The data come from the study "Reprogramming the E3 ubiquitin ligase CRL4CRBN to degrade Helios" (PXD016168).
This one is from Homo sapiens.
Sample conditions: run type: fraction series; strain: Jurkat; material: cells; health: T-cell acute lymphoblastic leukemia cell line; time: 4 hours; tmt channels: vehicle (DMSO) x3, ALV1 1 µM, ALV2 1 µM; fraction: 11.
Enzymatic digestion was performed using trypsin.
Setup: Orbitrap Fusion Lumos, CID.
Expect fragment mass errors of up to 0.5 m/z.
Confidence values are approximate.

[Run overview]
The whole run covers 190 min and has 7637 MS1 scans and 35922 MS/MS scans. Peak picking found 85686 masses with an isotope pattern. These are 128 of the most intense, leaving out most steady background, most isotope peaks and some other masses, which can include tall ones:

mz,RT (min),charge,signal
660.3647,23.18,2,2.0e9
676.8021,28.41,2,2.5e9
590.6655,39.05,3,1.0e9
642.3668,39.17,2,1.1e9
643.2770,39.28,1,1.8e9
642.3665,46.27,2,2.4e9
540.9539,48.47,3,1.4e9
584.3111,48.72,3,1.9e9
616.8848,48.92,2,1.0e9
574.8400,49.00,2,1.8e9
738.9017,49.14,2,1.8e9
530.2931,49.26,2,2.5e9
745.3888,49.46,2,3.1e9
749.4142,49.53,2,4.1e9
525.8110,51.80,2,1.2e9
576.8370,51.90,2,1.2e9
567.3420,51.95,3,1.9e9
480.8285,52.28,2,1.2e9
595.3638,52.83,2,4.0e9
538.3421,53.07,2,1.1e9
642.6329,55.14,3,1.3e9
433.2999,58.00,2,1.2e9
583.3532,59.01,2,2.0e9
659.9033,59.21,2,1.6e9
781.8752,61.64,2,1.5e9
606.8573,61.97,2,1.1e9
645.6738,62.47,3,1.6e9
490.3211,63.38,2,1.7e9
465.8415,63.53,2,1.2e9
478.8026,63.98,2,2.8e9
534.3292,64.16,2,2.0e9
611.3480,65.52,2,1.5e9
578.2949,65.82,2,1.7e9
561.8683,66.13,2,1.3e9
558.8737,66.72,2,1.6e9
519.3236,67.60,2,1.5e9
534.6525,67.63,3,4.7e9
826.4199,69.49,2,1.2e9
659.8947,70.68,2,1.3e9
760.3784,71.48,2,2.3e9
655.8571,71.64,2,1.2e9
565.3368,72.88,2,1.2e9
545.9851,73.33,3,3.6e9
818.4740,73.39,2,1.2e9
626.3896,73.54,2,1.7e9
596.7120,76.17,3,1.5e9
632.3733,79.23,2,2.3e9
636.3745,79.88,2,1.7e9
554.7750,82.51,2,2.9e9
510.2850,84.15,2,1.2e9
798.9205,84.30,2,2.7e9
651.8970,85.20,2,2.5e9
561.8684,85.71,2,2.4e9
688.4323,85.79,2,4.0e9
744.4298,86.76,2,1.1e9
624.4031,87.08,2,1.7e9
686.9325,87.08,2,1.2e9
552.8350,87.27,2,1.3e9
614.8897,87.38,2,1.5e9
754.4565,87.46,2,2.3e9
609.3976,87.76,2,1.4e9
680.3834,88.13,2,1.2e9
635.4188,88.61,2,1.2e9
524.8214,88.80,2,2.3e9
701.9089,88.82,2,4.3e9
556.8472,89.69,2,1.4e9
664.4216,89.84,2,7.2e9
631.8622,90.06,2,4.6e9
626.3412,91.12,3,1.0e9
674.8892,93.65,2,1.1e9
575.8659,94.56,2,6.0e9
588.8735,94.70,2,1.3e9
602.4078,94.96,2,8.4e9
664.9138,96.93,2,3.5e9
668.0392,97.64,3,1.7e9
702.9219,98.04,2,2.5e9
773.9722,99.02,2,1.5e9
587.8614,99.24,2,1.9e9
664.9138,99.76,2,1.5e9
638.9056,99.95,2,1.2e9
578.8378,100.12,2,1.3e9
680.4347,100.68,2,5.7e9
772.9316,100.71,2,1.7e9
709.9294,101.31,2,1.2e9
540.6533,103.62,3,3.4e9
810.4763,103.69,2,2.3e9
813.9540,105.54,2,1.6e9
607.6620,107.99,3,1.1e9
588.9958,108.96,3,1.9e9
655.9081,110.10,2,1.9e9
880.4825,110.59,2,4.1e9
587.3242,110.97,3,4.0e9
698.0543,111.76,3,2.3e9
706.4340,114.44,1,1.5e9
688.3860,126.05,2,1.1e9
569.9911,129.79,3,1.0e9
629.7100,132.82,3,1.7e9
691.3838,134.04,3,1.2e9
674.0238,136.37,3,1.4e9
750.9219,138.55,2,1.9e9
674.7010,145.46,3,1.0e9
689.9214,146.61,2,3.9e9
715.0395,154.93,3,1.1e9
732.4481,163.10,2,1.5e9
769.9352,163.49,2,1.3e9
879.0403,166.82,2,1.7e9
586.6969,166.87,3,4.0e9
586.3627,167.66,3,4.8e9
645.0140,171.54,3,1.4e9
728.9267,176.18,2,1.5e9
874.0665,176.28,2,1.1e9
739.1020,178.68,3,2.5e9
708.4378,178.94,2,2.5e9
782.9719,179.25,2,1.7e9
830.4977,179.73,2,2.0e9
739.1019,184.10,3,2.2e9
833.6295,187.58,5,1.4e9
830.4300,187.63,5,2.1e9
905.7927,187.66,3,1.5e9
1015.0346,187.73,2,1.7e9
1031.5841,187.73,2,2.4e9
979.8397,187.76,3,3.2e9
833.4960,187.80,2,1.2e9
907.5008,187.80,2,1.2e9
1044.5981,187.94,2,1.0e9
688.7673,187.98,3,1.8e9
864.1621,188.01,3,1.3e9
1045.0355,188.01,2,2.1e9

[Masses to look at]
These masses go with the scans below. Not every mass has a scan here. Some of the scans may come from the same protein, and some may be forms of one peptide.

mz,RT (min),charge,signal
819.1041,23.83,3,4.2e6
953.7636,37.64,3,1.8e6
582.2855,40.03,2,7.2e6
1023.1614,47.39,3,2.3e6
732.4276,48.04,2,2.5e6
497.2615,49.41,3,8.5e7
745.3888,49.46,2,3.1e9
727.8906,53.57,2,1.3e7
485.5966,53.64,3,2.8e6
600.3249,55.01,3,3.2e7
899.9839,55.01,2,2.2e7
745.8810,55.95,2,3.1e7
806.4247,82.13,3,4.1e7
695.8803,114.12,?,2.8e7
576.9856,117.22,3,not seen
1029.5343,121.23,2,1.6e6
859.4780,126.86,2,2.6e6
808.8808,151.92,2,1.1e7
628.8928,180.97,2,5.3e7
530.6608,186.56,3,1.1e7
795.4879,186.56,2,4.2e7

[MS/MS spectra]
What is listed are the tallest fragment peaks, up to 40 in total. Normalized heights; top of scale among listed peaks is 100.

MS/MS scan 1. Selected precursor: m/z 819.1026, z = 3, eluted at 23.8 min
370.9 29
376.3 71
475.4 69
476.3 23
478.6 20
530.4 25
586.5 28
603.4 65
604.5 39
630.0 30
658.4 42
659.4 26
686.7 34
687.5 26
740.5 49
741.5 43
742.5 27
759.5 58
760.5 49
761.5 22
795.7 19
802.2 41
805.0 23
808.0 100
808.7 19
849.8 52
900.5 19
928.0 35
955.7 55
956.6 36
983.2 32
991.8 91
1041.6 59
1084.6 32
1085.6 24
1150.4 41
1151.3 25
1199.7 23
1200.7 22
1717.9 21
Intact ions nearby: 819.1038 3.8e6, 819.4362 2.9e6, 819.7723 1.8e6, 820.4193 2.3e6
Candidate: [TMT6plex]-NSVQTPVENSTNSQHQVK[TMT6plex]
Estimated probability: 99%
Source protein: Probable ATP-dependent RNA helicase DDX20 (DDX20, Q9UHI6)
Assignments:
370.9 29 y(4)++
376.3 71 y(1)
475.4 69 y(2)
476.3 23 y(2) iso1
478.6 20 y(6)++ or b(7)++
530.4 25 b(3)
586.5 28 ?
603.4 65 y(3)
604.5 39 ?
630.0 30 ?
658.4 42 b(4)
659.4 26 ?
686.7 34 y(10)++
687.5 26 ?
740.5 49 y(4)
741.5 43 ?
742.5 27 ?
759.5 58 b(5)
760.5 49 ?
761.5 22 ?
795.7 19 ?
802.2 41 ?
805.0 23 ?
808.0 100 ?
808.7 19 ?
849.8 52 ?
900.5 19 ?
928.0 35 ?
955.7 55 y(6)
956.6 36 y(6) iso1
983.2 32 ?
991.8 91 ?
1041.6 59 ?
1084.6 32 b(8)
1085.6 24 b(8) iso1
1150.4 41 ?
1151.3 25 ?
1199.7 23 ?
1200.7 22 ?
1717.9 21 ?

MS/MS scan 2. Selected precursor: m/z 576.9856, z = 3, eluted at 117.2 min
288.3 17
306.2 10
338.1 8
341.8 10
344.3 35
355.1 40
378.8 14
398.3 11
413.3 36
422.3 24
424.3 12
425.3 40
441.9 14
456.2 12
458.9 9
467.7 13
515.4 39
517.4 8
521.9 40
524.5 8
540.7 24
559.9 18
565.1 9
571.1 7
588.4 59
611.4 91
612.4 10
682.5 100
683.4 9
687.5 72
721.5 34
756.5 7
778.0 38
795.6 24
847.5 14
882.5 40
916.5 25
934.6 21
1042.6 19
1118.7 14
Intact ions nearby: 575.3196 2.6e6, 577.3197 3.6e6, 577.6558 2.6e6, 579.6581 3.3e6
Candidate: [TMT6plex]-TVSAVC[Carbamidomethyl]SLAWHIR
Estimated probability: 99%
Source protein: Lysine-specific demethylase 9 (RSBN1, Q5VWQ0) (or a close relative)
Assignments:
288.3 17 y(2)
306.2 10 y(4)++
338.1 8 ?
341.8 10 y(5)++
344.3 35 b(5)++
355.1 40 ?
378.8 14 ?
398.3 11 y(6)++
413.3 36 ?
422.3 24 ?
424.3 12 b(6)++
425.3 40 y(3)
441.9 14 y(7)++
456.2 12 ?
458.9 9 b(7)-H2O++
467.7 13 b(7)++
515.4 39 b(8)-H2O++
517.4 8 b(3)
521.9 40 y(8)++
524.5 8 b(8)++
540.7 24 ?
559.9 18 b(9)++
565.1 9 ?
571.1 7 prec-H2O+++
588.4 59 b(4)
611.4 91 y(4)
612.4 10 y(4) iso1
682.5 100 y(5)
683.4 9 y(5) iso1
687.5 72 b(5)
721.5 34 b(11)++
756.5 7 ?
778.0 38 b(12)++
795.6 24 y(6)
847.5 14 b(6)
882.5 40 y(7)
916.5 25 b(7)-H2O
934.6 21 b(7)
1042.6 19 y(8)
1118.7 14 b(9)

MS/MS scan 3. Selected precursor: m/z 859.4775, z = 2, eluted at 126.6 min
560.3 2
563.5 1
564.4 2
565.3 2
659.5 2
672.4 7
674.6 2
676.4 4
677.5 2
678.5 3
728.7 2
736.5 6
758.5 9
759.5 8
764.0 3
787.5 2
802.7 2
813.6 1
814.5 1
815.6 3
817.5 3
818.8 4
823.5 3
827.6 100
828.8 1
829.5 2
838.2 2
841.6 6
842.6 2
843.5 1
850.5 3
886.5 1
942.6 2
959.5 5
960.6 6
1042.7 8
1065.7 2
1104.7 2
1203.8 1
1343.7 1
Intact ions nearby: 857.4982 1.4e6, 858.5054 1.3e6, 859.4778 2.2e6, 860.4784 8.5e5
Candidate: [TMT6plex]-DTNVQVLM[Oxidation]VLGAGR
Estimated probability: 90%
Source protein: Protein arginine N-methyltransferase 5 (PRMT5, O14744)
Assignments:
560.3 2 ?
563.5 1 ?
564.4 2 ?
565.3 2 ?
659.5 2 b(4)
672.4 7 ?
674.6 2 ?
676.4 4 ?
677.5 2 ?
678.5 3 ?
728.7 2 ?
736.5 6 ?
758.5 9 ?
759.5 8 ?
764.0 3 ?
787.5 2 ?
802.7 2 ?
813.6 1 ?
814.5 1 ?
815.6 3 y(8)-NH3
817.5 3 ?
818.8 4 ?
823.5 3 ?
827.6 100 ?
828.8 1 ?
829.5 2 ?
838.2 2 ?
841.6 6 ?
842.6 2 ?
843.5 1 ?
850.5 3 prec-H2O++
886.5 1 ?
942.6 2 ?
959.5 5 ?
960.6 6 ?
1042.7 8 y(10)-NH3
1065.7 2 ?
1104.7 2 ?
1203.8 1 ?
1343.7 1 ?

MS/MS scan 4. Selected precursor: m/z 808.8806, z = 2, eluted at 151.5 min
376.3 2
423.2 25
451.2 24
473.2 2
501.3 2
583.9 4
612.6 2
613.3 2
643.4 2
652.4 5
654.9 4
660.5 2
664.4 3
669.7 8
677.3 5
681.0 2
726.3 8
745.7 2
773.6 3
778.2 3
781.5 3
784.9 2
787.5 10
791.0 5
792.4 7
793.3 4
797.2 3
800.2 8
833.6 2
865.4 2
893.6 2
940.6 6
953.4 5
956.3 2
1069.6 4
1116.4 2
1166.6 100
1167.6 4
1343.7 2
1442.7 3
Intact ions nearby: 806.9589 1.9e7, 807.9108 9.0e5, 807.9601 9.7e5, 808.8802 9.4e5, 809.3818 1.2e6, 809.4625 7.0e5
Candidate: none found

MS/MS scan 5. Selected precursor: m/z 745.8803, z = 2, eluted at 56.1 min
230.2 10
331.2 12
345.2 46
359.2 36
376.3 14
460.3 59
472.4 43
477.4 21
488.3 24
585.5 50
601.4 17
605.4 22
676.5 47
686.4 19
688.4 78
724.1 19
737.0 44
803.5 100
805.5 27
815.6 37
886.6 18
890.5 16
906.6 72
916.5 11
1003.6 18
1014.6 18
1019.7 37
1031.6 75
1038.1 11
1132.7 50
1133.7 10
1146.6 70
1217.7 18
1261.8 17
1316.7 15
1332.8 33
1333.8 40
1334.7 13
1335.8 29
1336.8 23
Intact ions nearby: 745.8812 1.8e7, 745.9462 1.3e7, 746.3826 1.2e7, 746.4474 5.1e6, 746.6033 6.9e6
Candidate: [TMT6plex]-EQ[Deamidated]ISDIDDAVR
Estimated probability: 99%
Source protein: Activated RNA polymerase II transcriptional coactivator p15 (SUB1, P53999)
Assignments:
230.2 10 ?
331.2 12 a(1)
345.2 46 y(3)
359.2 36 b(1)
376.3 14 ?
460.3 59 y(4) or a(2)
472.4 43 ?
477.4 21 ?
488.3 24 b(2)
585.5 50 ?
601.4 17 b(3)
605.4 22 ?
676.5 47 ?
686.4 19 ?
688.4 78 y(6) or b(4)
724.1 19 ?
737.0 44 prec-H2O++
803.5 100 y(7)
805.5 27 ?
815.6 37 ?
886.6 18 ?
890.5 16 y(8)
906.6 72 ?
916.5 11 b(6)
1003.6 18 y(9)
1014.6 18 b(7)-NH3
1019.7 37 ?
1031.6 75 b(7)
1038.1 11 ?
1132.7 50 y(10)
1133.7 10 y(10) iso1
1146.6 70 b(8)
1217.7 18 b(9)
1261.8 17 ?
1316.7 15 b(10)
1332.8 33 ?
1333.8 40 ?
1334.7 13 ?
1335.8 29 ?
1336.8 23 ?

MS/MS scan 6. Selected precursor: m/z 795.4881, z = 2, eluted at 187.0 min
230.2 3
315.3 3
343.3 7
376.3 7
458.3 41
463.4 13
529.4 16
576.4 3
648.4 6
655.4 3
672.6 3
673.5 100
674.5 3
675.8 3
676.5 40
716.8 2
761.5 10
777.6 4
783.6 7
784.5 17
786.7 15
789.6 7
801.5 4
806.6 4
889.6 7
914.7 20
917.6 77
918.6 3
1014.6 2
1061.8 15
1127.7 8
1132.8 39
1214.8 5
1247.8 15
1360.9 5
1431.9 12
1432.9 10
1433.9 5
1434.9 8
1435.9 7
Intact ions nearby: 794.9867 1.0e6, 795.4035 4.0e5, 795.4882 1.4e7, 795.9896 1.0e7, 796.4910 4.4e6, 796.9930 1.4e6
Candidate: [TMT6plex]-LDAFLQPLSK[TMT6plex]
Estimated probability: 99%
Source protein: DNA mismatch repair protein Mlh1 (MLH1, P40692)
Assignments:
230.2 3 ?
315.3 3 a(1)
343.3 7 b(1)
376.3 7 y(1)
458.3 41 b(2)
463.4 13 y(2)
529.4 16 b(3)
576.4 3 y(3)
648.4 6 a(4)
655.4 3 y(4)-H2O
672.6 3 ?
673.5 100 y(4)
674.5 3 y(4) iso1
675.8 3 ?
676.5 40 b(4)
716.8 2 ?
761.5 10 a(5)
777.6 4 ?
783.6 7 y(5)-H2O
784.5 17 y(5)-NH3
786.7 15 prec-H2O++
789.6 7 b(5)
801.5 4 y(5)
806.6 4 ?
889.6 7 a(6)
914.7 20 y(6)
917.6 77 b(6)
918.6 3 b(6) iso1
1014.6 2 b(7)
1061.8 15 y(7)
1127.7 8 b(8)
1132.8 39 y(8)
1214.8 5 b(9)
1247.8 15 y(9)
1360.9 5 ?
1431.9 12 ?
1432.9 10 ?
1433.9 5 ?
1434.9 8 ?
1435.9 7 ?

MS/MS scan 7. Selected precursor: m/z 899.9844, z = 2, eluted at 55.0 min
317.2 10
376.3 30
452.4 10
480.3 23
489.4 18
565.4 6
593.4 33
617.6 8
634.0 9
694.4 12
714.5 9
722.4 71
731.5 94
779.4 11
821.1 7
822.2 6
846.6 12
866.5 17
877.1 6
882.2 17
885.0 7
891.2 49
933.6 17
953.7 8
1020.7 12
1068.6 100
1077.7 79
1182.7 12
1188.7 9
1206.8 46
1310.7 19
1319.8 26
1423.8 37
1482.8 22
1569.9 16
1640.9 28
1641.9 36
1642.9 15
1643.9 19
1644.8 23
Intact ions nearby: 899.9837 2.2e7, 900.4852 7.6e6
Candidate: [TMT6plex]-SYLEGSSDNQLK[TMT6plex]
Estimated probability: 99%
Source protein: Probable ATP-dependent RNA helicase DDX20 (DDX20, Q9UHI6)
Assignments:
317.2 10 b(1)
376.3 30 y(1)
452.4 10 a(2)
480.3 23 b(2)
489.4 18 y(2)
565.4 6 a(3)
593.4 33 b(3)
617.6 8 y(3)
634.0 9 ?
694.4 12 a(4)
714.5 9 y(4)-NH3
722.4 71 b(4)
731.5 94 y(4)
779.4 11 b(5)
821.1 7 ?
822.2 6 ?
846.6 12 y(5)
866.5 17 b(6)
877.1 6 ?
882.2 17 ?
885.0 7 ?
891.2 49 prec-H2O++
933.6 17 y(6)
953.7 8 b(7)
1020.7 12 y(7)
1068.6 100 b(8)
1077.7 79 y(8)
1182.7 12 b(9)
1188.7 9 y(9)-H2O
1206.8 46 y(9)
1310.7 19 b(10)
1319.8 26 y(10)
1423.8 37 b(11)
1482.8 22 y(11)
1569.9 16 ?
1640.9 28 ?
1641.9 36 ?
1642.9 15 ?
1643.9 19 ?
1644.8 23 ?

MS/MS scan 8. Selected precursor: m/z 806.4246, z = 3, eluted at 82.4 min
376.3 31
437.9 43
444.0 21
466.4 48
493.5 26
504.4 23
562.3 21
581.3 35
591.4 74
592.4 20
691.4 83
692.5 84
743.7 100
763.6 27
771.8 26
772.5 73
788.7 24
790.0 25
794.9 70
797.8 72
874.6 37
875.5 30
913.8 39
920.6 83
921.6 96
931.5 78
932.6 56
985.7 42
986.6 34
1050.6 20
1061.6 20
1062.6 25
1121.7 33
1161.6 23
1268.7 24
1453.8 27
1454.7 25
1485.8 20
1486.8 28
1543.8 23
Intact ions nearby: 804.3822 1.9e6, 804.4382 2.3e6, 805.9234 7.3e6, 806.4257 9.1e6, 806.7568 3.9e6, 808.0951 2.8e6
Candidate: [TMT6plex]-VIAGMNAVEENQGPGESQK[TMT6plex] at M+1
Estimated probability: 85%
Source protein: DNA (cytosine-5)-methyltransferase 3A (DNMT3A, Q9Y6K1)
Assignments:
376.3 31 y(1)
437.9 43 y(6)++
444.0 21 b(7)++
466.4 48 y(7)++
493.5 26 b(8)++
504.4 23 y(2)
562.3 21 ?
581.3 35 ?
591.4 74 y(3)
592.4 20 y(3) iso1
691.4 83 ?
692.5 84 ?
743.7 100 b(12)++
763.6 27 ?
771.8 26 b(13)++
772.5 73 ?
788.7 24 ?
790.0 25 ?
794.9 70 ?
797.8 72 ?
874.6 37 y(6)
875.5 30 ?
913.8 39 b(16)++
920.6 83 ?
921.6 96 ?
931.5 78 y(7)
932.6 56 y(7) iso1
985.7 42 b(8)
986.6 34 b(8) iso1
1050.6 20 ?
1061.6 20 ?
1062.6 25 ?
1121.7 33 ?
1161.6 23 ?
1268.7 24 ?
1453.8 27 ?
1454.7 25 ?
1485.8 20 b(12)
1486.8 28 ?
1543.8 23 ?

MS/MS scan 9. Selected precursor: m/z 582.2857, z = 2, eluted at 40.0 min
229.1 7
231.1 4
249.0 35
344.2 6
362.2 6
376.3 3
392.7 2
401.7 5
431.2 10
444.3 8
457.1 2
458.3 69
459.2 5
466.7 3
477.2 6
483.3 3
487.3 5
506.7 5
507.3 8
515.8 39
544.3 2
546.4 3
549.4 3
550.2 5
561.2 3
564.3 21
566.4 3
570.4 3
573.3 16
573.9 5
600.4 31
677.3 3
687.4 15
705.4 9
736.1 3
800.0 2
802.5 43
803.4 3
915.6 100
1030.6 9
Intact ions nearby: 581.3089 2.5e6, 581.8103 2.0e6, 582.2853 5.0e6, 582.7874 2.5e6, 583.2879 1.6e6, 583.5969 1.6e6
Candidate: [TMT6plex]-EQISDIDD
Estimated probability: 99%
Source protein: Activated RNA polymerase II transcriptional coactivator p15 (SUB1, P53999)
Assignments:
229.1 7 ?
231.1 4 y(2)-H2O
249.0 35 y(2)
344.2 6 y(3)-H2O
362.2 6 y(3)
376.3 3 ?
392.7 2 ?
401.7 5 ?
431.2 10 ?
444.3 8 ?
457.1 2 ?
458.3 69 ?
459.2 5 ?
466.7 3 ?
477.2 6 y(4)
483.3 3 ?
487.3 5 b(2)
506.7 5 ?
507.3 8 ?
515.8 39 ?
544.3 2 ?
546.4 3 y(5)-H2O
549.4 3 ?
550.2 5 ?
561.2 3 ?
564.3 21 y(5)
566.4 3 ?
570.4 3 ?
573.3 16 prec-H2O++
573.9 5 ?
600.4 31 b(3)
677.3 3 y(6)
687.4 15 b(4)
705.4 9 ?
736.1 3 ?
800.0 2 ?
802.5 43 b(5)
803.4 3 b(5) iso1
915.6 100 b(6)
1030.6 9 b(7)

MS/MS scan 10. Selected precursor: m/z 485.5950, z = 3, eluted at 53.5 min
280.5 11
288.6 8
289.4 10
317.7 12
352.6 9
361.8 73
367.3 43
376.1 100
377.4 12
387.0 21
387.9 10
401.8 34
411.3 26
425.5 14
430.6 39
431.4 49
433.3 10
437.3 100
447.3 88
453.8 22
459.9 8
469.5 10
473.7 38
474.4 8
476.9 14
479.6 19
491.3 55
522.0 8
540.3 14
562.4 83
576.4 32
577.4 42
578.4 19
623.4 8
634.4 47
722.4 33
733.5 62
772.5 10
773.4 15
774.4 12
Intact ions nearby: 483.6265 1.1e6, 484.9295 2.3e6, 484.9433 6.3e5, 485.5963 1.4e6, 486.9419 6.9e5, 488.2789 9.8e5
Candidate: [TMT6plex]-EFQVC[Carbamidomethyl]ADK[TMT6plex]
Estimated probability: 99%
Source protein: Armadillo repeat-containing X-linked protein 3 (ARMCX3, Q9UH62)
Assignments:
280.5 11 ?
288.6 8 ?
289.4 10 ?
317.7 12 ?
352.6 9 ?
361.8 73 y(4)++
367.3 43 b(4)++
376.1 100 ?
377.4 12 ?
387.0 21 ?
387.9 10 ?
401.8 34 ?
411.3 26 y(5)++
425.5 14 ?
430.6 39 ?
431.4 49 ?
433.3 10 ?
437.3 100 ?
447.3 88 b(5)++
453.8 22 ?
459.9 8 ?
469.5 10 ?
473.7 38 ?
474.4 8 ?
476.9 14 ?
479.6 19 prec-H2O+++
491.3 55 y(2)
522.0 8 ?
540.3 14 ?
562.4 83 y(3)
576.4 32 ?
577.4 42 ?
578.4 19 ?
623.4 8 ?
634.4 47 b(3)
722.4 33 y(4)
733.5 62 b(4)
772.5 10 ?
773.4 15 ?
774.4 12 ?

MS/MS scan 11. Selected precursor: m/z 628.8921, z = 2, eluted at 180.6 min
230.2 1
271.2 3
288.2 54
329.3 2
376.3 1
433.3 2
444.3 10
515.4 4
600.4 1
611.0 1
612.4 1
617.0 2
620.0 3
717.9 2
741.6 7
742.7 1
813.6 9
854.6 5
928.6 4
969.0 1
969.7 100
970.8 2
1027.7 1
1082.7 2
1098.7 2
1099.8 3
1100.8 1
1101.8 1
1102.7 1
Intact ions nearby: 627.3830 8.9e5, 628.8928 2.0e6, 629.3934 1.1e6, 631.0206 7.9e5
Candidate: [TMT6plex]-VDALLLDLR
Estimated probability: 99%
Source protein: Mediator of RNA polymerase II transcription subunit 6 (MED6, O75586)
Assignments:
230.2 1 ?
271.2 3 y(2)-NH3
288.2 54 y(2)
329.3 2 b(1)
376.3 1 ?
433.3 2 ?
444.3 10 b(2)
515.4 4 b(3)
600.4 1 ?
611.0 1 ?
612.4 1 ?
617.0 2 ?
620.0 3 prec-H2O++
717.9 2 ?
741.6 7 b(5)
742.7 1 b(5) iso1
813.6 9 y(7)
854.6 5 b(6)
928.6 4 y(8)
969.0 1 ?
969.7 100 b(7)
970.8 2 b(7) iso1
1027.7 1 ?
1082.7 2 b(8)
1098.7 2 ?
1099.8 3 ?
1100.8 1 ?
1101.8 1 ?
1102.7 1 ?

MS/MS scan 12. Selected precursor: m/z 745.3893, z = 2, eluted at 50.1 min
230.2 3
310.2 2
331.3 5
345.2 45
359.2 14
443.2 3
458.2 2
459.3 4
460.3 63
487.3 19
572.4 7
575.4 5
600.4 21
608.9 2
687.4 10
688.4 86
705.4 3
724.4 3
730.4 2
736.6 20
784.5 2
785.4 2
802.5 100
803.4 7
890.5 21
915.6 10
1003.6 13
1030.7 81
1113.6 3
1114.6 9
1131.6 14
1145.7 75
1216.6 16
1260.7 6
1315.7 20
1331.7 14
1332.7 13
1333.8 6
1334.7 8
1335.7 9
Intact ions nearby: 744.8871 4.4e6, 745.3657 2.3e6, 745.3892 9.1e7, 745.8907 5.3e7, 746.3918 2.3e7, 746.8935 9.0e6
Compared with scan 5, the neutral mass is about 0.98 Da lighter. The peaks in common include scan 5's b(1), y(3), y(8) and y(9).
Candidate: [TMT6plex]-EQISDIDDAVR
Estimated probability: 99%
Source protein: Activated RNA polymerase II transcriptional coactivator p15 (SUB1, P53999)
Assignments:
230.2 3 ?
310.2 2 ?
331.3 5 a(1)
345.2 45 y(3)
359.2 14 b(1)
443.2 3 y(4)-NH3
458.2 2 ?
459.3 4 a(2)
460.3 63 y(4)
487.3 19 b(2)
572.4 7 a(3)
575.4 5 y(5)
600.4 21 b(3)
608.9 2 ?
687.4 10 b(4)
688.4 86 y(6)
705.4 3 ?
724.4 3 ?
730.4 2 ?
736.6 20 prec-H2O++
784.5 2 b(5)-H2O
785.4 2 ?
802.5 100 b(5)
803.4 7 ?
890.5 21 y(8)
915.6 10 b(6)
1003.6 13 y(9)
1030.7 81 b(7)
1113.6 3 y(10)-H2O
1114.6 9 y(10)-NH3
1131.6 14 y(10)
1145.7 75 b(8)
1216.6 16 b(9)
1260.7 6 ?
1315.7 20 b(10)
1331.7 14 ?
1332.7 13 ?
1333.8 6 ?
1334.7 8 ?
1335.7 9 ?

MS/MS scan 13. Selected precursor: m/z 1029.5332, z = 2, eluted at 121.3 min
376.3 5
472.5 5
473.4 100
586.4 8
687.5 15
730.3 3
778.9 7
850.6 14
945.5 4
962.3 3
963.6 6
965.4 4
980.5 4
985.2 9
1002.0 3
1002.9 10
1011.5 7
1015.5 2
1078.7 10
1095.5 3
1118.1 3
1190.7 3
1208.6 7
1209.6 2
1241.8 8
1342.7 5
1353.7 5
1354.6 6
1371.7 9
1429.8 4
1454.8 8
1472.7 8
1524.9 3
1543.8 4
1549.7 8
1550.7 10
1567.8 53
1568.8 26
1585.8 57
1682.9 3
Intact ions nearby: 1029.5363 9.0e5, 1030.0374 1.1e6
Candidate: ASNLENSTYDLYTIPK[TMT6plex]
Estimated probability: 99%
Source protein: Coatomer subunit alpha (COPA, P53621)
Assignments:
376.3 5 y(1)
472.5 5 ?
473.4 100 y(2)
586.4 8 y(3)
687.5 15 y(4)
730.3 3 ?
778.9 7 ?
850.6 14 y(5)
945.5 4 ?
962.3 3 ?
963.6 6 ?
965.4 4 ?
980.5 4 b(9)
985.2 9 y(15)-H2O++
1002.0 3 ?
1002.9 10 ?
1011.5 7 ?
1015.5 2 ?
1078.7 10 y(7)
1095.5 3 b(10)
1118.1 3 ?
1190.7 3 b(11)-H2O
1208.6 7 b(11)
1209.6 2 b(11) iso1
1241.8 8 y(8)
1342.7 5 y(9)
1353.7 5 b(12)-H2O
1354.6 6 b(12)-NH3
1371.7 9 b(12)
1429.8 4 y(10)
1454.8 8 b(13)-H2O
1472.7 8 b(13)
1524.9 3 ?
1543.8 4 y(11)
1549.7 8 ?
1550.7 10 ?
1567.8 53 b(14)-H2O
1568.8 26 ?
1585.8 57 b(14)
1682.9 3 b(15)

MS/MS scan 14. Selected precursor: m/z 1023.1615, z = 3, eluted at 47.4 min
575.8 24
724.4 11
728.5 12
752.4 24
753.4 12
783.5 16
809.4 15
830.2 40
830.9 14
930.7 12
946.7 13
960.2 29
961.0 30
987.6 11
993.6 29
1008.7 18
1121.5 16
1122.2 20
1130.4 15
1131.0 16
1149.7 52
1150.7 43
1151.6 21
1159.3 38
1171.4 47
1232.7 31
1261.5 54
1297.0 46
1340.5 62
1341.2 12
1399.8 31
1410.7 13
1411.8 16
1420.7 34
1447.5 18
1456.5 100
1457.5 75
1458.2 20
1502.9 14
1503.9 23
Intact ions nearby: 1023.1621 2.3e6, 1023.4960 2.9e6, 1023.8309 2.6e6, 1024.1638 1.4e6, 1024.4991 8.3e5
Candidate: [TMT6plex]-C[Carbamidomethyl]SAGFGPESSAERPAGQPPGAVPC[Carbamidomethyl]AQPR
Estimated probability: 90%
Source protein: Zinc finger protein GLI4 (GLI4, P10075)
Assignments:
575.8 24 ?
724.4 11 a(5)
728.5 12 y(6)
752.4 24 b(5)
753.4 12 b(5) iso1
783.5 16 b(13)++
809.4 15 b(6)
830.2 40 y(16)++
830.9 14 ?
930.7 12 ?
946.7 13 ?
960.2 29 b(17)++
961.0 30 ?
987.6 11 ?
993.6 29 ?
1008.7 18 b(18)++
1121.5 16 ?
1122.2 20 ?
1130.4 15 y(22)++
1131.0 16 ?
1149.7 52 y(11)
1150.7 43 y(11) iso1
1151.6 21 ?
1159.3 38 ?
1171.4 47 ?
1232.7 31 ?
1261.5 54 ?
1297.0 46 ?
1340.5 62 ?
1341.2 12 ?
1399.8 31 ?
1410.7 13 ?
1411.8 16 ?
1420.7 34 ?
1447.5 18 b(27)++
1456.5 100 ?
1457.5 75 ?
1458.2 20 ?
1502.9 14 y(15)
1503.9 23 ?

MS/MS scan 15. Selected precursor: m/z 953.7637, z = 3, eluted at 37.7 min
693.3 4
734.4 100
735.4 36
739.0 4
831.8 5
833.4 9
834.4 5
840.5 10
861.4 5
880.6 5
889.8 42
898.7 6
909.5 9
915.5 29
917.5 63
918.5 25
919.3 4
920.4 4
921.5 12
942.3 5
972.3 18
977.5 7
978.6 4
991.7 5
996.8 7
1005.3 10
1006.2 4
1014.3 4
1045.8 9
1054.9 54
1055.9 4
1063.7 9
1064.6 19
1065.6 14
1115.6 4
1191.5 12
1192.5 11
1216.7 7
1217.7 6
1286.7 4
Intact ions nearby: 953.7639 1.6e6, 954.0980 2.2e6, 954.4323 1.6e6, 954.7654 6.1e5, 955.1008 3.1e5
Candidate: [TMT6plex]-SPSEESAPTTS[Phospho]PESVSGSVPSSGSSGR
Estimated probability: 70%
Other possibilities: [TMT6plex]-SPSEESAPTTSPES[Phospho]VSGSVPSSGSSGR, probability 10%
The site of the modification is ambiguous.
Source protein: UV excision repair protein RAD23 homolog A (RAD23A, P54725), if the peptide is right
Assignments (top candidate):
693.3 4 ?
734.4 100 y(8)
735.4 36 y(8) iso1
739.0 4 y(16)++
831.8 5 ?
833.4 9 y(9)
834.4 5 y(9) iso1
840.5 10 ?
861.4 5 ?
880.6 5 ?
889.8 42 b(15)-H2O++
898.7 6 ?
909.5 9 ?
915.5 29 ?
917.5 63 b(7)
918.5 25 b(7) iso1
919.3 4 ?
920.4 4 ?
921.5 12 ?
942.3 5 ?
972.3 18 y(20)++
977.5 7 y(11)
978.6 4 y(11) iso1
991.7 5 ?
996.8 7 ?
1005.3 10 ?
1006.2 4 ?
1014.3 4 ?
1045.8 9 ?
1054.9 54 ?
1055.9 4 ?
1063.7 9 b(19)++
1064.6 19 y(12)
1065.6 14 y(12) iso1
1115.6 4 ?
1191.5 12 ?
1192.5 11 ?
1216.7 7 b(10)
1217.7 6 b(10) iso1
1286.7 4 ?

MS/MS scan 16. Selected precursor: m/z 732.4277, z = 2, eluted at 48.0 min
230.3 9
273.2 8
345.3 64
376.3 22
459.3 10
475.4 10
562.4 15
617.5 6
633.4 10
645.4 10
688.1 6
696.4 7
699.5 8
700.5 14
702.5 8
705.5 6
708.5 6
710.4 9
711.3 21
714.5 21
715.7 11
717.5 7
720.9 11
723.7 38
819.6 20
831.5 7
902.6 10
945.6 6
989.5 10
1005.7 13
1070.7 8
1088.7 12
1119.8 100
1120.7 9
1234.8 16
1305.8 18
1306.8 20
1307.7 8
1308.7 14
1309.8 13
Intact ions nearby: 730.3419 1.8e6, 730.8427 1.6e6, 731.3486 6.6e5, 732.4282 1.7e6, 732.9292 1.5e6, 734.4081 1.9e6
Candidate: [TMT6plex]-N[Deamidated]NSVSGLSVK[TMT6plex]
Estimated probability: 65%
Other possibilities: [TMT6plex]-NN[Deamidated]SVSGLSVK[TMT6plex], probability 30%
The site of the modification is ambiguous.
Source protein: Probable ATP-dependent RNA helicase DDX20 (DDX20, Q9UHI6)
Assignments (top candidate):
230.3 9 ?
273.2 8 ?
345.3 64 b(1)
376.3 22 y(1)
459.3 10 b(2)
475.4 10 y(2)
562.4 15 y(3)
617.5 6 a(4)
633.4 10 ?
645.4 10 b(4)
688.1 6 ?
696.4 7 ?
699.5 8 ?
700.5 14 ?
702.5 8 ?
705.5 6 ?
708.5 6 ?
710.4 9 ?
711.3 21 ?
714.5 21 y(5)-H2O
715.7 11 y(5)-H2O iso1
717.5 7 ?
720.9 11 ?
723.7 38 prec-H2O++
819.6 20 y(6)
831.5 7 ?
902.6 10 b(7)
945.6 6 ?
989.5 10 b(8)
1005.7 13 y(8)
1070.7 8 b(9)-H2O
1088.7 12 b(9)
1119.8 100 y(9)
1120.7 9 y(9) iso1
1234.8 16 ?
1305.8 18 ?
1306.8 20 ?
1307.7 8 ?
1308.7 14 ?
1309.8 13 ?

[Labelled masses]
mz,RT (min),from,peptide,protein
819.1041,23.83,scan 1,[TMT6plex]-NSVQTPVENSTNSQHQVK[TMT6plex],DDX20
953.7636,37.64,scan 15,[TMT6plex]-SPSEESAPTTS[Phospho]PESVSGSVPSSGSSGR (uncertain),"RAD23A, if the peptide is right"
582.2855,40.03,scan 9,[TMT6plex]-EQISDIDD,SUB1
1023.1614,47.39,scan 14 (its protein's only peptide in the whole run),[TMT6plex]-C[Carbamidomethyl]SAGFGPESSAERPAGQPPGAVPC[Carbamidomethyl]AQPR,GLI4 (rests on one peptide)
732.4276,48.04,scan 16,[TMT6plex]-N[Deamidated]NSVSGLSVK[TMT6plex] (site uncertain),DDX20
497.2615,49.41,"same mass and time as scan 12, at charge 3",[TMT6plex]-EQISDIDDAVR,SUB1
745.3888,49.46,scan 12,[TMT6plex]-EQISDIDDAVR,SUB1
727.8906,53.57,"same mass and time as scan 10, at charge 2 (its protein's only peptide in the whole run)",[TMT6plex]-EFQVC[Carbamidomethyl]ADK[TMT6plex],ARMCX3 (rests on one peptide)
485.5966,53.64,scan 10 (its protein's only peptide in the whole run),[TMT6plex]-EFQVC[Carbamidomethyl]ADK[TMT6plex],ARMCX3 (rests on one peptide)
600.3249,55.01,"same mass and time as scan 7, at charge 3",[TMT6plex]-SYLEGSSDNQLK[TMT6plex],DDX20
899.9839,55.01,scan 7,[TMT6plex]-SYLEGSSDNQLK[TMT6plex],DDX20
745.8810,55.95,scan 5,[TMT6plex]-EQ[Deamidated]ISDIDDAVR,SUB1
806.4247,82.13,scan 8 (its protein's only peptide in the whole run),[TMT6plex]-VIAGMNAVEENQGPGESQK[TMT6plex] at M+1,DNMT3A (rests on one peptide)
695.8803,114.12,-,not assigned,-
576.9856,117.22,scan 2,[TMT6plex]-TVSAVC[Carbamidomethyl]SLAWHIR,RSBN1 (or a close relative)
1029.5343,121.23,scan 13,ASNLENSTYDLYTIPK[TMT6plex],COPA
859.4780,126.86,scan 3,[TMT6plex]-DTNVQVLM[Oxidation]VLGAGR,PRMT5
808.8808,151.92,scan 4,not assigned,-
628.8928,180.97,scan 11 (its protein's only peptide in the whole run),[TMT6plex]-VDALLLDLR,MED6 (rests on one peptide)
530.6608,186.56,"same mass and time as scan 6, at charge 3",[TMT6plex]-LDAFLQPLSK[TMT6plex],MLH1
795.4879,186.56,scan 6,[TMT6plex]-LDAFLQPLSK[TMT6plex],MLH1

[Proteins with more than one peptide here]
- Scans 1, 7 and 16: 3 peptides of Probable ATP-dependent RNA helicase DDX20 (DDX20, Q9UHI6). These scans cover residues 498-507, 548-565 and 672-683 of its 824 residues.
- Scans 5, 9 and 12: 2 peptides of Activated RNA polymerase II transcriptional coactivator p15 (SUB1, P53999). These scans cover residues 115-125 of its 127 residues.